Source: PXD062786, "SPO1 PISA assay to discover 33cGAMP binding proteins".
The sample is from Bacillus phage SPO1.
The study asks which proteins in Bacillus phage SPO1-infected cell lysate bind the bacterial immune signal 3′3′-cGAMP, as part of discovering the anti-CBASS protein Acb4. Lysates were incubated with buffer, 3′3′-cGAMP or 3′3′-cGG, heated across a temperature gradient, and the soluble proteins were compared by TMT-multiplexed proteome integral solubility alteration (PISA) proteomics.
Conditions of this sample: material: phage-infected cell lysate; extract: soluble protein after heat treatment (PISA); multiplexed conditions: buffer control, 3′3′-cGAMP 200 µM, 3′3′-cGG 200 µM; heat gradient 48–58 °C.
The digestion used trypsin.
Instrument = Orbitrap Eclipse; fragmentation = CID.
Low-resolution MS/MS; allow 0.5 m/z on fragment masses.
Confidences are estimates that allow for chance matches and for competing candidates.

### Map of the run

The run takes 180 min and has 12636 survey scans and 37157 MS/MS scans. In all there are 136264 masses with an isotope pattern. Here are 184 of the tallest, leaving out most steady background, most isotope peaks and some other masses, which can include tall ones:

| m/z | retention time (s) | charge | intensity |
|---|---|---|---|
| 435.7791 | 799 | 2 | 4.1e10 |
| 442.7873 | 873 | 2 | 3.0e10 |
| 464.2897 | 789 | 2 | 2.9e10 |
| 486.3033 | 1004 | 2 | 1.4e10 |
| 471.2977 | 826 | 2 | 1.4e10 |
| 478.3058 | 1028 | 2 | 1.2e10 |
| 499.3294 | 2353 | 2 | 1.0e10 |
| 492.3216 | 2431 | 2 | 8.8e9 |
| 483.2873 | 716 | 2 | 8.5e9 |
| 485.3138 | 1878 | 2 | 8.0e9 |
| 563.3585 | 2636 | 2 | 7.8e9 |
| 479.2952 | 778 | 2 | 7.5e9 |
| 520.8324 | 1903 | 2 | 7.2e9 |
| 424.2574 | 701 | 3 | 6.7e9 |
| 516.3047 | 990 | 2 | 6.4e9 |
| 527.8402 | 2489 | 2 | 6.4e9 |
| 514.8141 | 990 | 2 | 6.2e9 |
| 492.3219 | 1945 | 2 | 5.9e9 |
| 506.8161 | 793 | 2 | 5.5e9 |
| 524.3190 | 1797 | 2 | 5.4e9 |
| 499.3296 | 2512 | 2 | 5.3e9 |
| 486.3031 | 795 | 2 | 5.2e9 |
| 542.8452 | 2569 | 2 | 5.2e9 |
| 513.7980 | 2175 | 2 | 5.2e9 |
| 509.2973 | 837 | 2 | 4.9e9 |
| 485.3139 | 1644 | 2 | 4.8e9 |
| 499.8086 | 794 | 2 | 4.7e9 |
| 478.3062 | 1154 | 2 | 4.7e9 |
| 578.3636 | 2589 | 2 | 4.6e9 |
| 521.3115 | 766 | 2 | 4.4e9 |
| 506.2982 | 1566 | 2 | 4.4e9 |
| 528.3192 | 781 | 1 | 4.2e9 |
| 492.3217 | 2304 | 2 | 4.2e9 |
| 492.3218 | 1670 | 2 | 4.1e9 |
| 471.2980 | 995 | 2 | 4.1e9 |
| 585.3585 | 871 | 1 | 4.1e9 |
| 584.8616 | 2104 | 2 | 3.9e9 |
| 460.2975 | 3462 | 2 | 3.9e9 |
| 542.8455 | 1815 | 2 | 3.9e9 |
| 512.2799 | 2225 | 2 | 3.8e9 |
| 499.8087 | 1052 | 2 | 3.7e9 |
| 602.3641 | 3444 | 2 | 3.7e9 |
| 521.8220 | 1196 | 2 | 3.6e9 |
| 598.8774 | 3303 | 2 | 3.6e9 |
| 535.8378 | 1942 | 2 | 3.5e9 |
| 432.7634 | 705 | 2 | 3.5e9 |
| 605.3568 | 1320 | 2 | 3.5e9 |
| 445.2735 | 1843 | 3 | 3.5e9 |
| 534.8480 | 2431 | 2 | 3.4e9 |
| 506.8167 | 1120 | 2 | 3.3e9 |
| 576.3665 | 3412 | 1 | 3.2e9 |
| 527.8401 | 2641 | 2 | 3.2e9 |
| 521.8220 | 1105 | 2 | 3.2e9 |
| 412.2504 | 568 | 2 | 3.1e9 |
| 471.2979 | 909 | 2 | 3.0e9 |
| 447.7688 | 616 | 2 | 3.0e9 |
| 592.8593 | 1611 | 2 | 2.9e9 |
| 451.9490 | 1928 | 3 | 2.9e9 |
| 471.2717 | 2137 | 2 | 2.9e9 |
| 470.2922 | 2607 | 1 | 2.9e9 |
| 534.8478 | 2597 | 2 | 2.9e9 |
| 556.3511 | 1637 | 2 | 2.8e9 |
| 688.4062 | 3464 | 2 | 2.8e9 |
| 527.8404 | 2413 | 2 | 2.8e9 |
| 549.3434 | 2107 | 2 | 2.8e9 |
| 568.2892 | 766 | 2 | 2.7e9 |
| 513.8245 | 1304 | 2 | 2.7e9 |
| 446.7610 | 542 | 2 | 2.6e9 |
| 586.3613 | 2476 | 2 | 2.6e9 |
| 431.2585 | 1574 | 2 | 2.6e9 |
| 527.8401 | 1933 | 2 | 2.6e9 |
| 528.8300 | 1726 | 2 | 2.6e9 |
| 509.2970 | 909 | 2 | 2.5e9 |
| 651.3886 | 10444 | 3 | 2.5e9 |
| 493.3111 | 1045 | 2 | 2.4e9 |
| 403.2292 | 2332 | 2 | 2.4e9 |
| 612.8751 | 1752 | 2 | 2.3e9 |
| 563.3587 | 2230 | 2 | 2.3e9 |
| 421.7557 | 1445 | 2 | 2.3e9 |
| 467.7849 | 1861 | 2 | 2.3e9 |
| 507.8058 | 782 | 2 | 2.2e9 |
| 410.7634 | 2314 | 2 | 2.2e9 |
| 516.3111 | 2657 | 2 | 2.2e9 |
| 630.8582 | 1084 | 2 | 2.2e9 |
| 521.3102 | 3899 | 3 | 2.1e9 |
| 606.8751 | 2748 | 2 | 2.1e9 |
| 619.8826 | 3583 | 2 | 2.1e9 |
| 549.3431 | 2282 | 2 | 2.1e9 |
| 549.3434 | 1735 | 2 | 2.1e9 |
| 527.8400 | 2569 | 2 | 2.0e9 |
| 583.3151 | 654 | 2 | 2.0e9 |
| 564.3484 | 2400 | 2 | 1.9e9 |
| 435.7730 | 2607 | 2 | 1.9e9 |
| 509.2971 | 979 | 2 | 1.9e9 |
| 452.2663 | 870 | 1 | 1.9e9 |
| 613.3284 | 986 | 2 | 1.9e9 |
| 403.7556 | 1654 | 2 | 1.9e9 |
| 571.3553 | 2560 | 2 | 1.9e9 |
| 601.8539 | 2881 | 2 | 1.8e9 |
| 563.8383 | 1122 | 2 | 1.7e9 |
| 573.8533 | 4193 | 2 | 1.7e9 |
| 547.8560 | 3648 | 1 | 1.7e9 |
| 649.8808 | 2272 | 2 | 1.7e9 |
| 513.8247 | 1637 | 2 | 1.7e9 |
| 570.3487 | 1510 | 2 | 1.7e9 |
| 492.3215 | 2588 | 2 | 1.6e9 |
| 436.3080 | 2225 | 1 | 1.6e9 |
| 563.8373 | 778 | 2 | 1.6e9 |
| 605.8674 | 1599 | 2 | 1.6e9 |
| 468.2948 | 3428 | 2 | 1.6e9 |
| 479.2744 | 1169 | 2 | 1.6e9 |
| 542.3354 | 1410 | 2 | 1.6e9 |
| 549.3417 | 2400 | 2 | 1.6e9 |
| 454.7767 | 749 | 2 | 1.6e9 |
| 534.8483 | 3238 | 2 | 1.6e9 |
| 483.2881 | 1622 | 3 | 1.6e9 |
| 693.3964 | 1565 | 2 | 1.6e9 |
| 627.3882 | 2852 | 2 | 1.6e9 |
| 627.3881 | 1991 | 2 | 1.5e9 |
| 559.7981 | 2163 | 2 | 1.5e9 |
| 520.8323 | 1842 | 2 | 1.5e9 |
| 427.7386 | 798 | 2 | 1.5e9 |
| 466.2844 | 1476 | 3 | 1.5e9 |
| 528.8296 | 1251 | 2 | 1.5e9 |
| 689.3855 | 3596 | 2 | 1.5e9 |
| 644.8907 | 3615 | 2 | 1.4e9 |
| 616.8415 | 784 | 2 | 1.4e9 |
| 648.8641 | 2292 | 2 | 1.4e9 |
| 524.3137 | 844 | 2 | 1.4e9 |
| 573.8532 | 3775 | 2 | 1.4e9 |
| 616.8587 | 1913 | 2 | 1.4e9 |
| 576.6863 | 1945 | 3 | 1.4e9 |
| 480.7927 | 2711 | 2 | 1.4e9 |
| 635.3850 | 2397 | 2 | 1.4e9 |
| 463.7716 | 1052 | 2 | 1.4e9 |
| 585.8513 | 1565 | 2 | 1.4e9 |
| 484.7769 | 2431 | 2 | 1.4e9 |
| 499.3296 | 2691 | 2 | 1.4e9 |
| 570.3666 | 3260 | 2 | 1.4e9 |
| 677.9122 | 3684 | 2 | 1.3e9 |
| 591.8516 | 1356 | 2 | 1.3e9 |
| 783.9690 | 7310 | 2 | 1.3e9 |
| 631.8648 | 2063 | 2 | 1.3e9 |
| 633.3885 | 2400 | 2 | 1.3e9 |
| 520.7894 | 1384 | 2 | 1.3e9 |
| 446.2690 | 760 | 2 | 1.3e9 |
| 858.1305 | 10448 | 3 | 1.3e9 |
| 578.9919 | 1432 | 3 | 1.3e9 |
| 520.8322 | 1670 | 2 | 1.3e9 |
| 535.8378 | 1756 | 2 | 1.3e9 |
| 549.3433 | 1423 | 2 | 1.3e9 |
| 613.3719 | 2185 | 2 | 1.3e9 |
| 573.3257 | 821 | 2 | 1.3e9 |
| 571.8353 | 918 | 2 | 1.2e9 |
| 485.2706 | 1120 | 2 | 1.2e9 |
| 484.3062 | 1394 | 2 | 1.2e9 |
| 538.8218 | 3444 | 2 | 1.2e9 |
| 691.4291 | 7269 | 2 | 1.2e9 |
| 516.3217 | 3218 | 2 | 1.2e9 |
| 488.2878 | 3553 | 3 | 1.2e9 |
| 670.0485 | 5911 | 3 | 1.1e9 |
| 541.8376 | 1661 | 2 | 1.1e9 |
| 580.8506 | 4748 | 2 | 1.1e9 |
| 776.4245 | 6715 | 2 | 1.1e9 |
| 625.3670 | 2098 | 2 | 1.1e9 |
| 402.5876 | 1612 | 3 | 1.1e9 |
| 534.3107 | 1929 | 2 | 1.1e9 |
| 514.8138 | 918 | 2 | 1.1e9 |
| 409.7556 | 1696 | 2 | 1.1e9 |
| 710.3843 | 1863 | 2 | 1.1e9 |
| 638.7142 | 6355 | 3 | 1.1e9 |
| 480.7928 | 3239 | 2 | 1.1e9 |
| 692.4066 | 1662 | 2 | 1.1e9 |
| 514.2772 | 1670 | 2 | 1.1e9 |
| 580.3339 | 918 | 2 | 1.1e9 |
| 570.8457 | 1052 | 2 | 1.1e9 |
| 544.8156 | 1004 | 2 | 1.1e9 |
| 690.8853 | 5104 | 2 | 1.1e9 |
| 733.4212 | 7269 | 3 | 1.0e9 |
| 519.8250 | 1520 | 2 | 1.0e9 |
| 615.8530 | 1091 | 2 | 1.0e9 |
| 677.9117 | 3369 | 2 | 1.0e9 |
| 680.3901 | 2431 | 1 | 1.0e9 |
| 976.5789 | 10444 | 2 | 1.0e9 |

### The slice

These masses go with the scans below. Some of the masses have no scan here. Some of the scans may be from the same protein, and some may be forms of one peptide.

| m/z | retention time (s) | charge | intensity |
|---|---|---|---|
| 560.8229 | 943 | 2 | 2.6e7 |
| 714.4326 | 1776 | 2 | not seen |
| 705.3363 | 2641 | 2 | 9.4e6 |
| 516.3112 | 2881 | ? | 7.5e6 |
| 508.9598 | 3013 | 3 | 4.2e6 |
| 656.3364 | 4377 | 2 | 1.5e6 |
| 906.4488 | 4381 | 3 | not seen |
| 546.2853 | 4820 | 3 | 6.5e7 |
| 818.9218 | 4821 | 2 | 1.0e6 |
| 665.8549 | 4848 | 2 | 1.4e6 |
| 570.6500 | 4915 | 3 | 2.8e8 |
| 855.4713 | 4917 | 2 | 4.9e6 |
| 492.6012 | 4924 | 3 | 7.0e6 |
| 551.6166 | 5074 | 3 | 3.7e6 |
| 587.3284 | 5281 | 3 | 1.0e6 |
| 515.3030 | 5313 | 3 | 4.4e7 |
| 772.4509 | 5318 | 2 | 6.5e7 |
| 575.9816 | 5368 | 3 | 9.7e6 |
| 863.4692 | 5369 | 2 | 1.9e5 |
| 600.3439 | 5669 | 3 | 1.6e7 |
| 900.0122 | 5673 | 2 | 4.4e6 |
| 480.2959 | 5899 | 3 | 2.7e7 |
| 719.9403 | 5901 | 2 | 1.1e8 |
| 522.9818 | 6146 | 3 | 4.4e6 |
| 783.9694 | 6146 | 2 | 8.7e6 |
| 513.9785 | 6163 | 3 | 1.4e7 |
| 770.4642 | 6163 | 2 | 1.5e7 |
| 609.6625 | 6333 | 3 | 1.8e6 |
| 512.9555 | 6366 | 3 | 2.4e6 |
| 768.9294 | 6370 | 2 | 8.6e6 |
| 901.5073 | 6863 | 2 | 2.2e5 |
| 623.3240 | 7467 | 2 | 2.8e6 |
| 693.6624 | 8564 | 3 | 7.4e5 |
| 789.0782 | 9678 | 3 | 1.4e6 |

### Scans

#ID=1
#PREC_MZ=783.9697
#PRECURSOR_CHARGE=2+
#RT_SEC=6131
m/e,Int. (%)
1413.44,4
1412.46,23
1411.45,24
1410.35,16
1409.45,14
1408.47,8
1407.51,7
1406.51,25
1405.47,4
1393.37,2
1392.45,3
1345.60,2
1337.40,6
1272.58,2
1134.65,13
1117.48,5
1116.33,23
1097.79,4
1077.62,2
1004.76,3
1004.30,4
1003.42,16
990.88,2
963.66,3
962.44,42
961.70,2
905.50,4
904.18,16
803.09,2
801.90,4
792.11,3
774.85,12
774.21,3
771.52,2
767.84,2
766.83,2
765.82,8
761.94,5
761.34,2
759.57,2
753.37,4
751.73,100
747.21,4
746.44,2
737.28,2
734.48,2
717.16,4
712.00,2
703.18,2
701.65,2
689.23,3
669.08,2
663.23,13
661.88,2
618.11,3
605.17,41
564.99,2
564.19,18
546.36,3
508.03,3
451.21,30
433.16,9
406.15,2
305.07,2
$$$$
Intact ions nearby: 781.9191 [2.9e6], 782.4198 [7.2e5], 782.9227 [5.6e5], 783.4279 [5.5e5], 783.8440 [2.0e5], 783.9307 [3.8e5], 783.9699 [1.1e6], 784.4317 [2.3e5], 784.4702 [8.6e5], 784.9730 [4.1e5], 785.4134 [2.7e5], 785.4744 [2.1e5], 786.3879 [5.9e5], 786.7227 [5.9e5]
Assignment: (+304.21)-QGDGLEVIK(+304.21) (confidence 99%)
Interpreted peaks:
m/z 962.44: y6
m/z 605.17: b3
m/z 451.21: y1
m/z 564.19: y2
m/z 1003.42: b7
m/z 663.23: y3
m/z 1134.65: y8
m/z 774.85: precursor-H2O²⁺
m/z 433.16: b1
m/z 905.50: y5
m/z 1004.30: b7+i
m/z 546.36: y2-H2O
m/z 564.99: y2+i

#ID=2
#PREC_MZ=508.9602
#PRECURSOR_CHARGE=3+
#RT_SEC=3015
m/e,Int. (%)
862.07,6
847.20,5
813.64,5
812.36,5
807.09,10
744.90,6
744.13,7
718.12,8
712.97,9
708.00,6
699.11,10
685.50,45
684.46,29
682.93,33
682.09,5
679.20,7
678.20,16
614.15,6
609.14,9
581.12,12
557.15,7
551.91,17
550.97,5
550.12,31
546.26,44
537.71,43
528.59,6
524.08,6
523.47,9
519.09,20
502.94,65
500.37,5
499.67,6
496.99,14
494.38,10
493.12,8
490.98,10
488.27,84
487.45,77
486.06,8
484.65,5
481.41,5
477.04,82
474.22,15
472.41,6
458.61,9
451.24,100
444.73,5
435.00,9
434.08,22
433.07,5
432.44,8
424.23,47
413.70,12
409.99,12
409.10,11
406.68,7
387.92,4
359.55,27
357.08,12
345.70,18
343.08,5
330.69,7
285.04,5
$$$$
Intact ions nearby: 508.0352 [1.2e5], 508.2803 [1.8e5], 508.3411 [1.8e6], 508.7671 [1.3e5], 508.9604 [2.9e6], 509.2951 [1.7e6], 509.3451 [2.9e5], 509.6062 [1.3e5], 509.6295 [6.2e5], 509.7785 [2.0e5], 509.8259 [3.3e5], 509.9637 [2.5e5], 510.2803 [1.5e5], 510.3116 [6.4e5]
Assignment: (+304.21)-EFHEQVK(+304.21) (confidence 99%)
Interpreted peaks:
m/z 451.24: y1
m/z 488.27: b5²⁺
m/z 502.94: precursor-H2O³⁺
m/z 424.23: b4²⁺
m/z 546.26: y6²⁺
m/z 537.71: b6²⁺
m/z 550.12: y2
m/z 359.55: b3²⁺
m/z 434.08: b1
m/z 678.20: y3
m/z 581.12: b2
m/z 435.00: b1+i
m/z 718.12: b3
m/z 679.20: y3+i
m/z 847.20: b4
m/z 550.97: y2+i

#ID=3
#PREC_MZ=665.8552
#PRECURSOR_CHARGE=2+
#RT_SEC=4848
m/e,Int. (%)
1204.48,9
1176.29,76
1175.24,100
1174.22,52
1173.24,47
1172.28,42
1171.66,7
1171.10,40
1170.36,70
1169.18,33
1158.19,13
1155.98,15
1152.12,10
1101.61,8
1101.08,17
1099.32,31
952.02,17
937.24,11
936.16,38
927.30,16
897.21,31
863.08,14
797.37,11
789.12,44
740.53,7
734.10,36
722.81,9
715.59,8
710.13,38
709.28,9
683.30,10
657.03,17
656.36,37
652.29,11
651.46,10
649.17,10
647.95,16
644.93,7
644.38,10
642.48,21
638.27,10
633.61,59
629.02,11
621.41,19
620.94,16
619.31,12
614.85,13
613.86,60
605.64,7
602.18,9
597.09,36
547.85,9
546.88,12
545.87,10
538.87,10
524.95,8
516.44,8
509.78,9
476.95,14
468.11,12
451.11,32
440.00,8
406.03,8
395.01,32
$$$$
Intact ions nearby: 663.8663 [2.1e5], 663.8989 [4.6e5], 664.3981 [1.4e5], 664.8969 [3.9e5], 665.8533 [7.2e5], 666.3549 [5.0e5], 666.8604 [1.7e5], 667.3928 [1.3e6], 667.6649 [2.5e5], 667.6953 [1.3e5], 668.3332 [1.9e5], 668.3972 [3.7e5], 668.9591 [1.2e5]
Assignment: (+304.21)-ENLQYFGR (confidence 50%)
Interpreted peaks:
m/z 789.12: b4
m/z 656.36: precursor-H2O²⁺
m/z 897.21: y7
m/z 1099.32: b6
m/z 524.95: y4-NH3
m/z 406.03: a1

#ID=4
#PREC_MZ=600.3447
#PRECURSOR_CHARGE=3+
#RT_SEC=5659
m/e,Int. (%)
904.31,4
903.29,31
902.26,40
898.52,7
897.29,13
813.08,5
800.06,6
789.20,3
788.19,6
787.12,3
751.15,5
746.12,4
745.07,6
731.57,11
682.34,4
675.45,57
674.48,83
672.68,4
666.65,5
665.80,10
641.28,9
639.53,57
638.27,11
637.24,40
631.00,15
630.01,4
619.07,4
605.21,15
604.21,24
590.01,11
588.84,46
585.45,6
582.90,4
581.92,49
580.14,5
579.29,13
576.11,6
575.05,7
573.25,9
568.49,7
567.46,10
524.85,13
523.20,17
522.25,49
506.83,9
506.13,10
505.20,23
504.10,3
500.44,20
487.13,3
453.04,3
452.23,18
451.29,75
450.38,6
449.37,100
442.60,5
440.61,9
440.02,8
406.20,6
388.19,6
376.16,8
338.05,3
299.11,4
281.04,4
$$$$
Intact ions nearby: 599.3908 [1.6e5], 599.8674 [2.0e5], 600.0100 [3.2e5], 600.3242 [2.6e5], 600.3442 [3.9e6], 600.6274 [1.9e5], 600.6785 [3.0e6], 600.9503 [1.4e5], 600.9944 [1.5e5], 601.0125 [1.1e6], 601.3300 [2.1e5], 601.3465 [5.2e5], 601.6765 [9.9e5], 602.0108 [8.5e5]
Assignment: (+304.21)-TVVPSNPYDAK(+304.21) (confidence 99%)
Interpreted peaks:
m/z 449.37: y5²⁺
m/z 674.48: b10²⁺
m/z 451.29: y1
m/z 639.53: b9²⁺
m/z 522.25: y2
m/z 581.92: b8²⁺
m/z 637.24: y3
m/z 902.26: b6
m/z 604.21: b3
m/z 505.20: b2
m/z 500.44: b7²⁺
m/z 452.23: y1+i
m/z 523.20: y2+i
m/z 897.29: y5
m/z 638.27: y3+i
m/z 665.80: b10-H2O²⁺
m/z 406.20: b1

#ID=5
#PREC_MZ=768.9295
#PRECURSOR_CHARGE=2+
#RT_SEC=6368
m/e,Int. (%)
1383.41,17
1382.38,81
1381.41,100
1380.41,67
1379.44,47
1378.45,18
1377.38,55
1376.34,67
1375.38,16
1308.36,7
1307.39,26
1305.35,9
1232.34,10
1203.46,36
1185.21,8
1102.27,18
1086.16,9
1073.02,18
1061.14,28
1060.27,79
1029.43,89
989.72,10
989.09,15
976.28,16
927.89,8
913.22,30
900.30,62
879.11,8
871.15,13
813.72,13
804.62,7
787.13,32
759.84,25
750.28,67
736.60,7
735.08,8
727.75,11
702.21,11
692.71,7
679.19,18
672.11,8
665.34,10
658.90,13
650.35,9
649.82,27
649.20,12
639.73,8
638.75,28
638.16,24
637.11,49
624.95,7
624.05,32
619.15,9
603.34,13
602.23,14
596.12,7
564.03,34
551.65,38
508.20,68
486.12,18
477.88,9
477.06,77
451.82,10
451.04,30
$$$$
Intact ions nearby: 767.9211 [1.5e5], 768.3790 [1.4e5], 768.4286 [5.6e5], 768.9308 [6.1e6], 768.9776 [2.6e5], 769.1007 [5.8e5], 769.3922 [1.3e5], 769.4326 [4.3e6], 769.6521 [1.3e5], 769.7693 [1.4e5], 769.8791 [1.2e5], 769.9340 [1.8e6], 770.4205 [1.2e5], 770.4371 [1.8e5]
Assignment: (+304.21)-GDFYIEGK(+304.21) (confidence 99%)
Interpreted peaks:
m/z 1029.43: b6
m/z 1060.27: y6
m/z 477.06: b2
m/z 508.20: y2
m/z 750.28: y4
m/z 900.30: b5
m/z 637.11: y3
m/z 787.13: b4
m/z 624.05: b3
m/z 913.22: y5
m/z 451.04: y1
m/z 1061.14: y6+i
m/z 759.84: precursor-H2O²⁺
m/z 638.16: y3+i
m/z 1086.16: b7
m/z 619.15: y3-H2O
m/z 477.88: b2+i
m/z 624.95: b3+i
m/z 596.12: a3

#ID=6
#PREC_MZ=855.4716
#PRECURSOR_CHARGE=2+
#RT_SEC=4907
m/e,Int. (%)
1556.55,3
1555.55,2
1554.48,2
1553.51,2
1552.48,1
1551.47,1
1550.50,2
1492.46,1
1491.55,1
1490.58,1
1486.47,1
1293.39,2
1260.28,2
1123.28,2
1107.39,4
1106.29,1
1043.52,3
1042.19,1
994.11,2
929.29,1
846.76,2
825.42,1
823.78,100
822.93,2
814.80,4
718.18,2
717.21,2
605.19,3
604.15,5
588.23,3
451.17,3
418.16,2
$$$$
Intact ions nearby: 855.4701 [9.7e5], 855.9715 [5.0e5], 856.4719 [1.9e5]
Assignment: (+304.21)-LADLM(+15.99)EEHK(+304.21) (confidence 90%)
Interpreted peaks:
m/z 604.15: b3
m/z 588.23: y2
m/z 451.17: y1
m/z 418.16: b1

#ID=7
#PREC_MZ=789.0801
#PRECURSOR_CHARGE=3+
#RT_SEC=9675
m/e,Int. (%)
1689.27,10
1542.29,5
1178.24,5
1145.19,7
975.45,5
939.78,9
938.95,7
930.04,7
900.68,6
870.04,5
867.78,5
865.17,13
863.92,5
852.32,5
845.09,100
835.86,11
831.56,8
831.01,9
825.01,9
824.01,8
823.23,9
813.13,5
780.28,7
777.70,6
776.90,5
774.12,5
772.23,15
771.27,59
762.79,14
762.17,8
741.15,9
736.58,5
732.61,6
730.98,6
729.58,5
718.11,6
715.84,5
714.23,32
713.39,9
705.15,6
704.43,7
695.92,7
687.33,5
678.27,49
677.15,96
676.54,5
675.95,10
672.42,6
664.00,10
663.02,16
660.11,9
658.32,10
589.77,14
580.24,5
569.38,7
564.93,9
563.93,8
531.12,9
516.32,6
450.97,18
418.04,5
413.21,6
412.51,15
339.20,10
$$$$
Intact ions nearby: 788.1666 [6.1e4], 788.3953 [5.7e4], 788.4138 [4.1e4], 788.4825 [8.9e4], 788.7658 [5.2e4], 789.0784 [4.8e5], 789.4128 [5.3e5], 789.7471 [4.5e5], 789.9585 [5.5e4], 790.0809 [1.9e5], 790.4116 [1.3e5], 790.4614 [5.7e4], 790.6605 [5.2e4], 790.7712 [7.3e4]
Assignment: (+304.21)-LIEAGADGM(+15.99)FTDFPEK(+304.21) (confidence 99%)
Interpreted peaks:
m/z 845.09: b13²⁺
m/z 677.15: y3
m/z 771.27: b12²⁺
m/z 678.27: y3+i
m/z 714.23: b11²⁺
m/z 450.97: y1
m/z 663.02: b10²⁺
m/z 412.51: y4²⁺
m/z 589.77: b9²⁺
m/z 835.86: b13-H2O²⁺
m/z 339.20: y3²⁺
m/z 531.12: b2
m/z 660.11: b3
m/z 762.17: b12-H2O²⁺
m/z 780.28: y11-H2O²⁺
m/z 516.32: b8²⁺
m/z 580.24: y2
m/z 418.04: b1
m/z 1178.24: b9

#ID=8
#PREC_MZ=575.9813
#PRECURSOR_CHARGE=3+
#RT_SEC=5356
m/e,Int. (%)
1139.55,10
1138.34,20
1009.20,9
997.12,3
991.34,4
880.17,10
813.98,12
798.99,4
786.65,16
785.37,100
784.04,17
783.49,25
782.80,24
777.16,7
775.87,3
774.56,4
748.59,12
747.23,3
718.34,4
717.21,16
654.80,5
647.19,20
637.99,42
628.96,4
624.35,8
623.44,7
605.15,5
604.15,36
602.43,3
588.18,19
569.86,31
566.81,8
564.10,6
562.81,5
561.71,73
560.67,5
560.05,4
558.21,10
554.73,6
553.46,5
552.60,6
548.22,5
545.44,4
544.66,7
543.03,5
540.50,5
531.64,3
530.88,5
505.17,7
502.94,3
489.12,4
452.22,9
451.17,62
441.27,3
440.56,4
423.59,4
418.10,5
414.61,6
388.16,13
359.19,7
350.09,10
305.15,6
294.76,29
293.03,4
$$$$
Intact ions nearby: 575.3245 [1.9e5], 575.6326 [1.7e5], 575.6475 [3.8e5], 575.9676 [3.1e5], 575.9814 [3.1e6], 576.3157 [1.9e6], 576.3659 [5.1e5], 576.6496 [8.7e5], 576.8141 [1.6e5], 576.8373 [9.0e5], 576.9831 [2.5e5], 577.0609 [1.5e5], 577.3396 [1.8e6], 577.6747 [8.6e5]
Relative to scan 6, this peptide measures about 15.99 Da heavier. Recurring here: scan 6's b1, b3, y1 and y2.
Assignment: (+304.21)-LADLM(+31.99)EEHK(+304.21) (confidence 90%)
Interpreted peaks:
m/z 561.71: y6²⁺
m/z 451.17: y1
m/z 637.99: b8²⁺
m/z 604.15: b3
m/z 294.76: y2²⁺
m/z 1138.34: b7
m/z 588.18: y2
m/z 717.21: y3 or b4
m/z 880.17: b5
m/z 1009.20: y5 or b6
m/z 452.22: y1+i
m/z 654.80: y8²⁺
m/z 605.15: b3+i
m/z 418.10: b1
m/z 489.12: b2
m/z 440.56: b5²⁺
m/z 423.59: y4²⁺

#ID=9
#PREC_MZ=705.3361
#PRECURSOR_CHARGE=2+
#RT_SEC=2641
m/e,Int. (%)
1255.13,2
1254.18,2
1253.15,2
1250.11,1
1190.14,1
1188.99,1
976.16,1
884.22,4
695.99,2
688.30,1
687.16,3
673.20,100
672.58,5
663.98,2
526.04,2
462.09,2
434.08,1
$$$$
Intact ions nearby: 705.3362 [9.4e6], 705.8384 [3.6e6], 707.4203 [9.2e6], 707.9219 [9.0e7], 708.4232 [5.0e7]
Assignment: (+304.21)-EGTYEGM(+15.99)FR (confidence 90%)
Interpreted peaks:
m/z 884.22: b5
m/z 526.04: y4

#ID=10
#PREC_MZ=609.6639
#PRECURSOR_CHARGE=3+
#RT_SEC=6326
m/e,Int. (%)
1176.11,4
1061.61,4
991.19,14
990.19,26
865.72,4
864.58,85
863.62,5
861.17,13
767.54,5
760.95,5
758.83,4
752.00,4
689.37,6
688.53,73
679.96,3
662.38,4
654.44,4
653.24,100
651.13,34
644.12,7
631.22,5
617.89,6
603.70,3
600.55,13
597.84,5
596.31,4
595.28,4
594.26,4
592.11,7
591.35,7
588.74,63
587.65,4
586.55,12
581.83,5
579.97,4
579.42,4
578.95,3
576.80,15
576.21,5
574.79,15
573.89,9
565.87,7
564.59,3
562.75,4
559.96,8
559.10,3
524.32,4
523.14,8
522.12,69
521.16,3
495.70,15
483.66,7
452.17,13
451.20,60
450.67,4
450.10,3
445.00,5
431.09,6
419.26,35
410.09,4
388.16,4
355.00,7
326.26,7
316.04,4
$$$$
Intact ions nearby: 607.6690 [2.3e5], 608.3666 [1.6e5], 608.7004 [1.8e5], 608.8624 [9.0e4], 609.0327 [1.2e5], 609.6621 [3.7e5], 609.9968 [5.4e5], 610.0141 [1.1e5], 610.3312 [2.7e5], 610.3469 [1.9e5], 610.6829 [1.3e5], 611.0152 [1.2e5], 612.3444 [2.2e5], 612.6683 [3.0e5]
Assignment: (+304.21)-ALEGDAEWEAK(+304.21) (confidence 99%)
Interpreted peaks:
m/z 653.24: b9²⁺
m/z 688.53: b10²⁺
m/z 522.12: y2
m/z 588.74: b8²⁺
m/z 451.20: y1
m/z 419.26: y4²⁺
m/z 651.13: y3
m/z 990.19: b7
m/z 495.70: b7²⁺
m/z 576.80: y7²⁺
m/z 991.19: b7+i
m/z 861.17: b6
m/z 452.17: y1+i
m/z 523.14: y2+i
m/z 483.66: y5²⁺
m/z 431.09: b6²⁺

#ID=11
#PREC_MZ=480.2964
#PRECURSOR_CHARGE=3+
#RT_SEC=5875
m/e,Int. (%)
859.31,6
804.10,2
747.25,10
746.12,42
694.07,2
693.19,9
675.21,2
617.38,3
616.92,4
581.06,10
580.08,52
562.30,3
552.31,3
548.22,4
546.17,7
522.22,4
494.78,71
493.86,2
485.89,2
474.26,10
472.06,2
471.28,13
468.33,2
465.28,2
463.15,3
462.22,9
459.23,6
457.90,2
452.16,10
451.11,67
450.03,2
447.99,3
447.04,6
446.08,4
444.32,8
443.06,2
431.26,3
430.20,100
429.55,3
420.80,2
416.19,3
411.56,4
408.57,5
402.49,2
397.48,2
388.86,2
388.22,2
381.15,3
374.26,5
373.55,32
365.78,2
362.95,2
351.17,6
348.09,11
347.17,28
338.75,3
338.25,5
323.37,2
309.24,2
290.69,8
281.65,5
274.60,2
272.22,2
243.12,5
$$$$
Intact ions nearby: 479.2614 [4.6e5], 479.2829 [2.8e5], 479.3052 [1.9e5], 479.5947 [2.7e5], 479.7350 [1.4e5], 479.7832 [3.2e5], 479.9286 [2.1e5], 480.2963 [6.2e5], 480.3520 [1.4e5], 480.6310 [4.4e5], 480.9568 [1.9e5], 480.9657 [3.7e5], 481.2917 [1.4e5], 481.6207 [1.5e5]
Assignment: (+304.21)-IQAELEK(+304.21) (confidence 95%)
Interpreted peaks:
m/z 430.20: b5²⁺
m/z 494.78: b6²⁺
m/z 451.11: y1
m/z 580.08: y2
m/z 746.12: b4
m/z 373.55: b4²⁺
m/z 347.17: y3²⁺
m/z 581.06: y2+i
m/z 452.16: y1+i
m/z 474.26: precursor-H2O³⁺
m/z 747.25: b4+i
m/z 693.19: y3
m/z 290.69: y2²⁺
m/z 546.17: b2
m/z 859.31: b5
m/z 447.04: y5²⁺
m/z 411.56: y4²⁺
m/z 694.07: y3+i

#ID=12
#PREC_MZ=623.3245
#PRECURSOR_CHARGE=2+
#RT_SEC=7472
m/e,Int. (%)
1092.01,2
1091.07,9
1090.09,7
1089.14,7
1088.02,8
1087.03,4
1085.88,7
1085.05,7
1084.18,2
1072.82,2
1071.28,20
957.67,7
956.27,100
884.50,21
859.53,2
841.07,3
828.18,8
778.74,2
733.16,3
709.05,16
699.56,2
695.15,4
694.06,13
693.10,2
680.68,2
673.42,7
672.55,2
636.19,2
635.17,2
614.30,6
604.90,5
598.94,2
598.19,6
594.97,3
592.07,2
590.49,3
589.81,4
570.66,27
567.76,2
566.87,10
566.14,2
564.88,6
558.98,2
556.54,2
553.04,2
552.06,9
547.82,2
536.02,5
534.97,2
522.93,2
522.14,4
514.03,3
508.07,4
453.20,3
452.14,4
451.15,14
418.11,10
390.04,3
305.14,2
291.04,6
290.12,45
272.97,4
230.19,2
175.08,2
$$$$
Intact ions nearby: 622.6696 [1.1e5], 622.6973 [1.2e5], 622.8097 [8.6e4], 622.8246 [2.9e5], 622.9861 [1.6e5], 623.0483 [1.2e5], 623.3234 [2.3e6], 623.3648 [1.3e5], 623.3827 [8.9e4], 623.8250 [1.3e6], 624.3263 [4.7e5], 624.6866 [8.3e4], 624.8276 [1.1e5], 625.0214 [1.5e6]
Assignment: (+304.21)-IFEFDDR (confidence 95%)
Interpreted peaks:
m/z 956.27: b5
m/z 290.12: y2
m/z 1071.28: b6
m/z 694.06: b3
m/z 418.11: b1
m/z 552.06: y4
m/z 828.18: y6
m/z 695.15: b3+i
m/z 272.97: y2-NH3
m/z 390.04: a1
m/z 553.04: y4+i
m/z 534.97: y4-NH3
m/z 175.08: y1

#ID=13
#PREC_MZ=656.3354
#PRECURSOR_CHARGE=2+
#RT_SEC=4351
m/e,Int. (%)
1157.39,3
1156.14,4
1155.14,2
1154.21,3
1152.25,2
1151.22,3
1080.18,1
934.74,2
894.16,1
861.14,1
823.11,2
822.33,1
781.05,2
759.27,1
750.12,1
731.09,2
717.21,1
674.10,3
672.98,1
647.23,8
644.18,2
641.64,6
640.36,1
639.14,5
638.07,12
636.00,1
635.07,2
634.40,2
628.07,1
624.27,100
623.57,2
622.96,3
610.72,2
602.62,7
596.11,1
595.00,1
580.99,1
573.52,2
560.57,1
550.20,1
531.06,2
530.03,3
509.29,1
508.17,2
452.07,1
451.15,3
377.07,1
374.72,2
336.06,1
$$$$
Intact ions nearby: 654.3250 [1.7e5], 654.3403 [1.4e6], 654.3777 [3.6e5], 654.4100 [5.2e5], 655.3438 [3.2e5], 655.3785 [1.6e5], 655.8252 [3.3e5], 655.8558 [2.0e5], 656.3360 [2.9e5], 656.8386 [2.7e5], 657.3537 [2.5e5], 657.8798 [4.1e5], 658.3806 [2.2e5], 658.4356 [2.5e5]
Assignment: (+304.21)-M(+15.99)EAEIWGR (confidence 90%)
Interpreted peaks:
m/z 624.27: a3
m/z 647.23: precursor-H2O²⁺
m/z 635.07: b3-NH3
m/z 781.05: b4
m/z 636.00: b3-NH3+i

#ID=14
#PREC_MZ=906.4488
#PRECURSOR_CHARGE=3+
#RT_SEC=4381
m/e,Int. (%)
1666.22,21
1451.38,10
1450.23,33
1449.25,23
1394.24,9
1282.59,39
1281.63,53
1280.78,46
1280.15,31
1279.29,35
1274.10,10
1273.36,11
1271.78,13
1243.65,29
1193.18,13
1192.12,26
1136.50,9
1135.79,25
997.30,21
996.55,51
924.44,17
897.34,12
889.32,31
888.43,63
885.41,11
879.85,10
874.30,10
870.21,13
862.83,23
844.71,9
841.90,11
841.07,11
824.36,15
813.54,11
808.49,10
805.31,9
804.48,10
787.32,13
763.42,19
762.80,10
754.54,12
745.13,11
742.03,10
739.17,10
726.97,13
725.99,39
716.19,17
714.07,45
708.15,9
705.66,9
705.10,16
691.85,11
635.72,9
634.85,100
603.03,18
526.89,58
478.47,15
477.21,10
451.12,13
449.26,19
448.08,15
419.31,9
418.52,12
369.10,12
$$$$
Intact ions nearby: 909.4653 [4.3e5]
Assignment: (+304.21)-K(+304.21)VTDTDGTVTSYDYDSEGR (confidence 99%)
Interpreted peaks:
m/z 634.85: b6²⁺
m/z 526.89: b4²⁺
m/z 996.55: b13²⁺
m/z 714.07: b8²⁺
m/z 725.99: y6
m/z 1243.65: b17²⁺
m/z 1192.12: y10
m/z 1135.79: b15²⁺
m/z 1449.25: y13
m/z 763.42: b9²⁺
m/z 716.19: y13-H2O²⁺
m/z 448.08: y4
m/z 1271.78: b18²⁺
m/z 1193.18: y10+i
m/z 726.97: y6+i
m/z 418.52: b2²⁺
m/z 369.10: b1²⁺
m/z 841.07: y7
m/z 1136.50: b5-NH3

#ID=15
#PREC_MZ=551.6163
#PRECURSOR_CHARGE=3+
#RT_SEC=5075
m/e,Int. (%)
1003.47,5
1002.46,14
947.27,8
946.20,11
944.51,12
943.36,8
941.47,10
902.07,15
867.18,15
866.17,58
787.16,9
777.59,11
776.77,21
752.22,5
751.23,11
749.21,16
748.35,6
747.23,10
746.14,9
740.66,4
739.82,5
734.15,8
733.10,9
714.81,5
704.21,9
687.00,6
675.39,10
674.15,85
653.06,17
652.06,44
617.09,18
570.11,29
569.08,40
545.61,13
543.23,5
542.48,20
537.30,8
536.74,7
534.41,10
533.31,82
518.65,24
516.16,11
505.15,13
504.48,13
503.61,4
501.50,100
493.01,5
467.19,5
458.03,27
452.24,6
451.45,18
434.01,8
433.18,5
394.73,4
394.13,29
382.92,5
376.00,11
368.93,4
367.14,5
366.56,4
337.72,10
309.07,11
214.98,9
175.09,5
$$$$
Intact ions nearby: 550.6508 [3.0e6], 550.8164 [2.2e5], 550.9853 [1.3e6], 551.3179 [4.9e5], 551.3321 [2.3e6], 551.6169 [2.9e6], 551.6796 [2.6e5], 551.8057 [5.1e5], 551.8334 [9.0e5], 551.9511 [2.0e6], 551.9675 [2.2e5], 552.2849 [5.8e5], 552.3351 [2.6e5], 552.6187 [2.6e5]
Assignment: (+304.21)-EAFVDIGAM(+31.99)HAR (confidence 85%)
Interpreted peaks:
m/z 501.50: y9²⁺
m/z 674.15: y6
m/z 866.17: b5
m/z 652.06: b3
m/z 394.13: y7²⁺
m/z 518.65: b7²⁺
m/z 617.09: y5
m/z 451.45: y8²⁺
m/z 653.06: b3+i
m/z 867.18: b5+i
m/z 505.15: b2
m/z 751.23: b4
m/z 309.07: y5²⁺
m/z 337.72: y6²⁺
m/z 787.16: y7
m/z 704.21: b10²⁺
m/z 434.01: b1
m/z 739.82: b11²⁺
m/z 175.09: y1
m/z 382.92: y3
m/z 752.22: b4+i

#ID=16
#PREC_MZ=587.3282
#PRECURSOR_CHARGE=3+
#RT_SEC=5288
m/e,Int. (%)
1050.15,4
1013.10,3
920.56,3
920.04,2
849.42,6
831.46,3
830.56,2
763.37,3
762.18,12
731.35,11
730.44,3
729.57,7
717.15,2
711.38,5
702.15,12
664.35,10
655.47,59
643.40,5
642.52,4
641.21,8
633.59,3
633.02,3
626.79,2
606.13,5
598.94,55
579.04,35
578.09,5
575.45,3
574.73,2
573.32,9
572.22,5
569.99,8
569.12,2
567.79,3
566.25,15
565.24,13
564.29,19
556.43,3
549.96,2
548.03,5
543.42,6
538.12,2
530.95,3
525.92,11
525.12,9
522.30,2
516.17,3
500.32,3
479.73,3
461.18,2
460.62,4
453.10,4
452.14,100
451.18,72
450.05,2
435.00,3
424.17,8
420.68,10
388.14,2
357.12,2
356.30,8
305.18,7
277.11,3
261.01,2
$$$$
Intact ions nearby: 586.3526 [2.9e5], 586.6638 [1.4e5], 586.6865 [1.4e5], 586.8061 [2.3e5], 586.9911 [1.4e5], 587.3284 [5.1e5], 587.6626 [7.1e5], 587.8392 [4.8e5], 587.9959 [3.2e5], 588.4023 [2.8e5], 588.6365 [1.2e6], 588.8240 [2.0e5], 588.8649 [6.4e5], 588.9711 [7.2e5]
Assignment: (+304.21)-TNLESAEM(+15.99)IK(+304.21) (confidence 99%)
Interpreted peaks:
m/z 451.18: y1
m/z 655.47: b9²⁺
m/z 598.94: b8²⁺
m/z 564.29: y2 or y7²⁺
m/z 762.18: b4
m/z 420.68: y4²⁺
m/z 525.12: b7²⁺
m/z 356.30: y3²⁺
m/z 849.42: b5
m/z 711.38: y3
m/z 763.37: b4+i

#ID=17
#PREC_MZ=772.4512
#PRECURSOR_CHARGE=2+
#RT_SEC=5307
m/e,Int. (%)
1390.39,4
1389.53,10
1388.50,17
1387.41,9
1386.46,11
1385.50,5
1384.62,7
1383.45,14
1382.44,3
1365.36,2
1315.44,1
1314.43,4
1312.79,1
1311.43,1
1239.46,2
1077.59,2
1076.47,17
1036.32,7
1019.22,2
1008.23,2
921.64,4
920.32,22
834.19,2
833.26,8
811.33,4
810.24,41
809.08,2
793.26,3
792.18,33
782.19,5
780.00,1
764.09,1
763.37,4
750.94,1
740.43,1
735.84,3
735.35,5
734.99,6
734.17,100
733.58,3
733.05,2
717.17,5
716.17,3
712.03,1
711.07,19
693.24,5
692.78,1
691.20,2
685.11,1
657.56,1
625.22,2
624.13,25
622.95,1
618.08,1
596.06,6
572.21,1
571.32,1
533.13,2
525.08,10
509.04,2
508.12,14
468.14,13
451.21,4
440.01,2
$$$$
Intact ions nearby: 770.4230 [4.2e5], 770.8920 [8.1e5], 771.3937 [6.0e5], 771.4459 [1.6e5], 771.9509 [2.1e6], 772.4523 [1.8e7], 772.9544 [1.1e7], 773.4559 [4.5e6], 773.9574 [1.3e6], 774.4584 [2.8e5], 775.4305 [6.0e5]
Assignment: (+304.21)-YGVSVPEGK(+304.21) (confidence 99%)
Interpreted peaks:
m/z 734.17: y4
m/z 810.24: b5
m/z 792.18: b5-H2O
m/z 624.13: b3
m/z 920.32: y6
m/z 711.07: b4
m/z 1076.47: y8
m/z 508.12: y2
m/z 468.14: b1
m/z 525.08: b2
m/z 833.26: y5
m/z 1036.32: b7
m/z 734.99: y4+i
m/z 596.06: a3
m/z 693.24: b4-H2O
m/z 717.17: y4-NH3
m/z 782.19: a5
m/z 451.21: y1
m/z 763.37: precursor-H2O²⁺
m/z 811.33: b5+i
m/z 716.17: y4-H2O
m/z 440.01: a1
m/z 834.19: y5+i
m/z 1077.59: y8+i
m/z 625.22: b3+i
m/z 509.04: y2+i
m/z 712.03: b4+i

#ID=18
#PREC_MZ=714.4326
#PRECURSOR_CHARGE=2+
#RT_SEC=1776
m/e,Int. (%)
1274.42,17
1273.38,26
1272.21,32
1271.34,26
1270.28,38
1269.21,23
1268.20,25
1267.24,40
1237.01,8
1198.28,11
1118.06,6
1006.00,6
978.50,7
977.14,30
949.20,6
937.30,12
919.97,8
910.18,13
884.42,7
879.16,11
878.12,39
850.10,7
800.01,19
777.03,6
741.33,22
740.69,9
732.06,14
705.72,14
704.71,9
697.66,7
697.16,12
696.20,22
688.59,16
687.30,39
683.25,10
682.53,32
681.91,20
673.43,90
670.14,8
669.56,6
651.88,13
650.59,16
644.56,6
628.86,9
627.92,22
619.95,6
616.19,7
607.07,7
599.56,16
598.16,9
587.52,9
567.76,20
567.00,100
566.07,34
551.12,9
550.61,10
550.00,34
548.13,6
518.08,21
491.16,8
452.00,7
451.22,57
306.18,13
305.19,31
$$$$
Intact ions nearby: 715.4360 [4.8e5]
Assignment: (+304.21)-GEHLHVK(+304.21) (confidence 95%)
Interpreted peaks:
m/z 451.22: y1
m/z 878.12: b5
m/z 687.30: y3
m/z 550.00: y2
m/z 977.14: b6
m/z 627.92: b3
m/z 937.30: y5
m/z 879.16: b5+i
m/z 628.86: b3+i
m/z 670.14: y3-NH3
m/z 491.16: b2
m/z 850.10: a5
m/z 949.20: a6

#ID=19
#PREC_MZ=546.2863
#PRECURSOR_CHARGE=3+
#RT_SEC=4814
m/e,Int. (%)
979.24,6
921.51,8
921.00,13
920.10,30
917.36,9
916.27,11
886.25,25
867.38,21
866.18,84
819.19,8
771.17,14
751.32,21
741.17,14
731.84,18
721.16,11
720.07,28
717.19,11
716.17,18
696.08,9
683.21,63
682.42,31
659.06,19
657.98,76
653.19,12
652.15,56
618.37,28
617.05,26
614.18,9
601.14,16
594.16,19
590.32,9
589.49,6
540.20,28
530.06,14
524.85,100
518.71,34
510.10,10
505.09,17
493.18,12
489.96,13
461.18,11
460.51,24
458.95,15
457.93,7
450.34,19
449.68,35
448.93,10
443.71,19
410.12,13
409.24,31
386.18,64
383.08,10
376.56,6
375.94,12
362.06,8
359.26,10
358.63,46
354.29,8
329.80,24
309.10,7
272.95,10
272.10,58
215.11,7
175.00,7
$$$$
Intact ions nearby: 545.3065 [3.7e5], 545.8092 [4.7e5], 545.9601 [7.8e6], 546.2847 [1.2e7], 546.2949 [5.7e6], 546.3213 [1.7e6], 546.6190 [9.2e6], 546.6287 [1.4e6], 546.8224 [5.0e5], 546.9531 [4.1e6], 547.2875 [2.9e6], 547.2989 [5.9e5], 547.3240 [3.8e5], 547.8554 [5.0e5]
Relative to scan 15, this peptide measures about 15.99 Da lighter. Shared peaks include scan 15's b2, b3, b4, b5, b7²⁺, y1 and y3. Moved by the same mass, divided by the ion's charge: that scan's b10²⁺ to 696.08, b11²⁺ to 731.84, y5 to 601.14, y6 to 657.98, y6²⁺ to 329.80.
Assignment: (+304.21)-EAFVDIGAM(+15.99)HAR (confidence 99%)
Interpreted peaks:
m/z 866.18: b5
m/z 657.98: y6
m/z 386.18: y7²⁺
m/z 652.15: b3
m/z 518.71: b7²⁺
m/z 540.20: precursor-H2O³⁺
m/z 886.25: y8
m/z 329.80: y6²⁺
m/z 751.32: b4
m/z 443.71: y8²⁺
m/z 659.06: y6+i
m/z 731.84: b11²⁺
m/z 505.09: b2
m/z 601.14: y5
m/z 530.06: y4
m/z 771.17: y7
m/z 489.96: b6²⁺
m/z 493.18: y9²⁺
m/z 653.19: b3+i
m/z 383.08: y3
m/z 696.08: b10²⁺
m/z 175.00: y1
m/z 979.24: b6

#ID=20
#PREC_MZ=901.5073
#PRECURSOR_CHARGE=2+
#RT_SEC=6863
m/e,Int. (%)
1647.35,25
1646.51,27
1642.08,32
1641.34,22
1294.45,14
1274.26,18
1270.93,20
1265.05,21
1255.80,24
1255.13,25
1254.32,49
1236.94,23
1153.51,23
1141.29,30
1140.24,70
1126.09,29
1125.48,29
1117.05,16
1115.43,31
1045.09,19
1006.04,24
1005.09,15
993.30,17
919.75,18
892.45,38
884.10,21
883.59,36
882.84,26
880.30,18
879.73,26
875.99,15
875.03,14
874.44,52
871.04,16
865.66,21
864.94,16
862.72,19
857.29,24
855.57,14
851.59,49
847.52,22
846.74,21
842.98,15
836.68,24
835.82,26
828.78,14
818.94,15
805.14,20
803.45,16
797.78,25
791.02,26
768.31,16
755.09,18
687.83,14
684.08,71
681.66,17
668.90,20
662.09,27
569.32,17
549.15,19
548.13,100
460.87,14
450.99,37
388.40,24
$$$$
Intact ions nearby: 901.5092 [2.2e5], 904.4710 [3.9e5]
Assignment: (+304.21)-TYDITLENPK(+304.21) (confidence 50%)
Interpreted peaks:
m/z 548.13: y2
m/z 684.08: b3
m/z 1140.24: b7
m/z 1254.32: b8
m/z 892.45: precursor-H2O²⁺
m/z 450.99: y1
m/z 1141.29: b7+i
m/z 662.09: y3
m/z 791.02: y4
m/z 1255.13: b8+i
m/z 549.15: y2+i
m/z 880.30: b5-H2O
m/z 993.30: b6-H2O

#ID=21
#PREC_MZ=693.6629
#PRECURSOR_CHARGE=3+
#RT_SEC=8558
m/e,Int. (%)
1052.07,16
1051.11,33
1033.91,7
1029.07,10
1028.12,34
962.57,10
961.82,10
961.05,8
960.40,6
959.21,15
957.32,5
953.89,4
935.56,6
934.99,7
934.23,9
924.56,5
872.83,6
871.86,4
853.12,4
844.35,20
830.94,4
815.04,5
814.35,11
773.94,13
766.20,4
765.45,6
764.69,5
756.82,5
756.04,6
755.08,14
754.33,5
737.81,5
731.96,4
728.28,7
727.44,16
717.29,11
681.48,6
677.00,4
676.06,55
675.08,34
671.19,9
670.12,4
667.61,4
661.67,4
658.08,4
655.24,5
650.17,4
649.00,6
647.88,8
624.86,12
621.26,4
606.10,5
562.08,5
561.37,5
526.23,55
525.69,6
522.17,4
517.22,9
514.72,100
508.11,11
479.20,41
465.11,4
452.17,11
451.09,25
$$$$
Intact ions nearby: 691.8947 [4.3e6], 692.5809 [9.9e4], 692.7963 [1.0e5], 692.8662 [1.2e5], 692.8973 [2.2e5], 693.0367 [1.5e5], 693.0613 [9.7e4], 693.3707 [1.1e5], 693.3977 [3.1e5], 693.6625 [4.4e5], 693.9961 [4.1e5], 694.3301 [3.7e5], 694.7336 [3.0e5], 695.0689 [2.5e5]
Assignment: none found

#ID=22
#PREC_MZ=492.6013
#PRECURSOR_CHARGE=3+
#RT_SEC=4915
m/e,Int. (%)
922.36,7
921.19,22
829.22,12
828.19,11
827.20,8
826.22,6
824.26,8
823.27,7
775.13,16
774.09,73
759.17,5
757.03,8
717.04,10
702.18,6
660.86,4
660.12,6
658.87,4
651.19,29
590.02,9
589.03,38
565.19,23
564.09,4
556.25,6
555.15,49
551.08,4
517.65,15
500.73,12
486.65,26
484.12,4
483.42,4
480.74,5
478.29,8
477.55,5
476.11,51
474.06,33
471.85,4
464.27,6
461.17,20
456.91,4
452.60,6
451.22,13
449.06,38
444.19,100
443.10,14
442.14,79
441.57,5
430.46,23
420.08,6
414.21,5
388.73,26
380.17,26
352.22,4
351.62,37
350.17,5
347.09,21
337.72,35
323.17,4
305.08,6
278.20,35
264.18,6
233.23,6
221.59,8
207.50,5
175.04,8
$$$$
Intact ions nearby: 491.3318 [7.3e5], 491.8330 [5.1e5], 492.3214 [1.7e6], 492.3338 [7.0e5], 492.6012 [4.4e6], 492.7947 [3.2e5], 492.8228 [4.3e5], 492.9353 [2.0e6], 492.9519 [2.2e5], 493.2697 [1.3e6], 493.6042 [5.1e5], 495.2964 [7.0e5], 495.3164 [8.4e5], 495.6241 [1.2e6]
Assignment: (+304.21)-HLFGQLEGDR (confidence 99%)
Interpreted peaks:
m/z 444.19: b5²⁺
m/z 442.14: b1
m/z 774.09: y7
m/z 476.11: y4
m/z 555.15: b2
m/z 589.03: y5
m/z 351.62: b3²⁺
m/z 278.20: b2²⁺
m/z 651.19: b9²⁺
m/z 380.17: b4²⁺
m/z 486.65: precursor-H2O³⁺
m/z 565.19: b7²⁺
m/z 921.19: y8
m/z 347.09: y3
m/z 461.17: y8²⁺
m/z 775.13: y7+i
m/z 517.65: y9²⁺
m/z 443.10: b1+i
m/z 500.73: b6²⁺
m/z 717.04: y6
m/z 590.02: y5+i
m/z 221.59: b1²⁺
m/z 175.04: y1
m/z 922.36: y8+i
m/z 702.18: b3
m/z 556.25: b2+i
m/z 414.21: a1
m/z 759.17: b4

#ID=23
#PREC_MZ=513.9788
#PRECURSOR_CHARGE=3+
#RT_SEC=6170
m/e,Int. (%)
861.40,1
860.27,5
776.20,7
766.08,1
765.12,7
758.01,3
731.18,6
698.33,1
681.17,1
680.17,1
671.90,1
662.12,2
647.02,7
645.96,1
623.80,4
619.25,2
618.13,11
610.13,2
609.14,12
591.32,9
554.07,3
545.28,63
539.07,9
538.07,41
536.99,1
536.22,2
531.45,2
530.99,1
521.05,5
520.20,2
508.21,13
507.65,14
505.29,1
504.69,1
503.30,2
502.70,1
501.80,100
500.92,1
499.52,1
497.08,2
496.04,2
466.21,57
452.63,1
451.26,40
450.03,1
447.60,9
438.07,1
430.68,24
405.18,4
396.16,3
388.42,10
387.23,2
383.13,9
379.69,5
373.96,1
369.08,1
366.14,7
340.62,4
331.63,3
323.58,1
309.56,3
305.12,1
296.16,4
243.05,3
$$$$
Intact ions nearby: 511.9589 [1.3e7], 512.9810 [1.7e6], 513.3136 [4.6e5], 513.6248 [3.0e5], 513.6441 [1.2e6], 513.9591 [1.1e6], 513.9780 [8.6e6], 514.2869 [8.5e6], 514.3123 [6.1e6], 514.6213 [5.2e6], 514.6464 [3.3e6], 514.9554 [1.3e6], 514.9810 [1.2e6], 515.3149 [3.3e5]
Assignment: (+304.21)-EAIIEAASK(+304.21) (confidence 99%)
Interpreted peaks:
m/z 501.80: b7²⁺
m/z 545.28: b8²⁺
m/z 466.21: b6²⁺
m/z 538.07: y2
m/z 451.26: y1
m/z 430.68: b5²⁺
m/z 508.21: precursor-H2O³⁺
m/z 609.14: y3
m/z 618.13: b3
m/z 539.07: y2+i
m/z 366.14: b4²⁺
m/z 731.18: b4
m/z 521.05: y2-NH3
m/z 860.27: b5
m/z 405.18: y5²⁺
m/z 340.62: y4²⁺
m/z 610.13: y3+i
m/z 536.22: b8-H2O²⁺
m/z 619.25: b3+i
m/z 861.40: b5+i

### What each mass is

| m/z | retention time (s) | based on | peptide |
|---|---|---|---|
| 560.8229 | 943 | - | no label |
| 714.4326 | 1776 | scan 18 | (+304.21)-GEHLHVK(+304.21) |
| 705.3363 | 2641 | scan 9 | (+304.21)-EGTYEGM(+15.99)FR |
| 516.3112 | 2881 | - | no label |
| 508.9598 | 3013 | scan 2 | (+304.21)-EFHEQVK(+304.21) |
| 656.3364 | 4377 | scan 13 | (+304.21)-M(+15.99)EAEIWGR |
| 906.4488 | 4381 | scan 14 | (+304.21)-K(+304.21)VTDTDGTVTSYDYDSEGR |
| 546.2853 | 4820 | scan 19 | (+304.21)-EAFVDIGAM(+15.99)HAR |
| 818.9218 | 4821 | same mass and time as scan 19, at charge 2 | (+304.21)-EAFVDIGAM(+15.99)HAR |
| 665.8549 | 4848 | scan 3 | (+304.21)-ENLQYFGR (only a guess) |
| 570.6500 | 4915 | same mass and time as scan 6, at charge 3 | (+304.21)-LADLM(+15.99)EEHK(+304.21) |
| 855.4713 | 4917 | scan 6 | (+304.21)-LADLM(+15.99)EEHK(+304.21) |
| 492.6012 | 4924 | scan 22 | (+304.21)-HLFGQLEGDR |
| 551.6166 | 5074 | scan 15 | (+304.21)-EAFVDIGAM(+31.99)HAR |
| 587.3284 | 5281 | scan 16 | (+304.21)-TNLESAEM(+15.99)IK(+304.21) |
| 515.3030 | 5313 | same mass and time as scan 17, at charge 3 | (+304.21)-YGVSVPEGK(+304.21) |
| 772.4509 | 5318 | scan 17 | (+304.21)-YGVSVPEGK(+304.21) |
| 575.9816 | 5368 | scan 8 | (+304.21)-LADLM(+31.99)EEHK(+304.21) |
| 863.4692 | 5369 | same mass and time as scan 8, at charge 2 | (+304.21)-LADLM(+31.99)EEHK(+304.21) |
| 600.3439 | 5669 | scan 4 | (+304.21)-TVVPSNPYDAK(+304.21) |
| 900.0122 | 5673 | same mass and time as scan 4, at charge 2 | (+304.21)-TVVPSNPYDAK(+304.21) |
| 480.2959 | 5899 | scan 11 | (+304.21)-IQAELEK(+304.21) |
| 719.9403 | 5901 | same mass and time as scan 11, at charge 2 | (+304.21)-IQAELEK(+304.21) |
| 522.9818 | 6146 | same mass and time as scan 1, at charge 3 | (+304.21)-QGDGLEVIK(+304.21) |
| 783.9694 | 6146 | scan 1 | (+304.21)-QGDGLEVIK(+304.21) |
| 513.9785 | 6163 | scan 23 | (+304.21)-EAIIEAASK(+304.21) |
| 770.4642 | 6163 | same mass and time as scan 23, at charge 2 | (+304.21)-EAIIEAASK(+304.21) |
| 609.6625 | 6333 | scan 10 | (+304.21)-ALEGDAEWEAK(+304.21) |
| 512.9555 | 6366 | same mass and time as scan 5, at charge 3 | (+304.21)-GDFYIEGK(+304.21) |
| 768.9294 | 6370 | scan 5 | (+304.21)-GDFYIEGK(+304.21) |
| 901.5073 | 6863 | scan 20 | (+304.21)-TYDITLENPK(+304.21) (only a guess) |
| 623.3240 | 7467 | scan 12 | (+304.21)-IFEFDDR |
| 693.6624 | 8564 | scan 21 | no label |
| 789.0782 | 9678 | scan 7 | (+304.21)-LIEAGADGM(+15.99)FTDFPEK(+304.21) |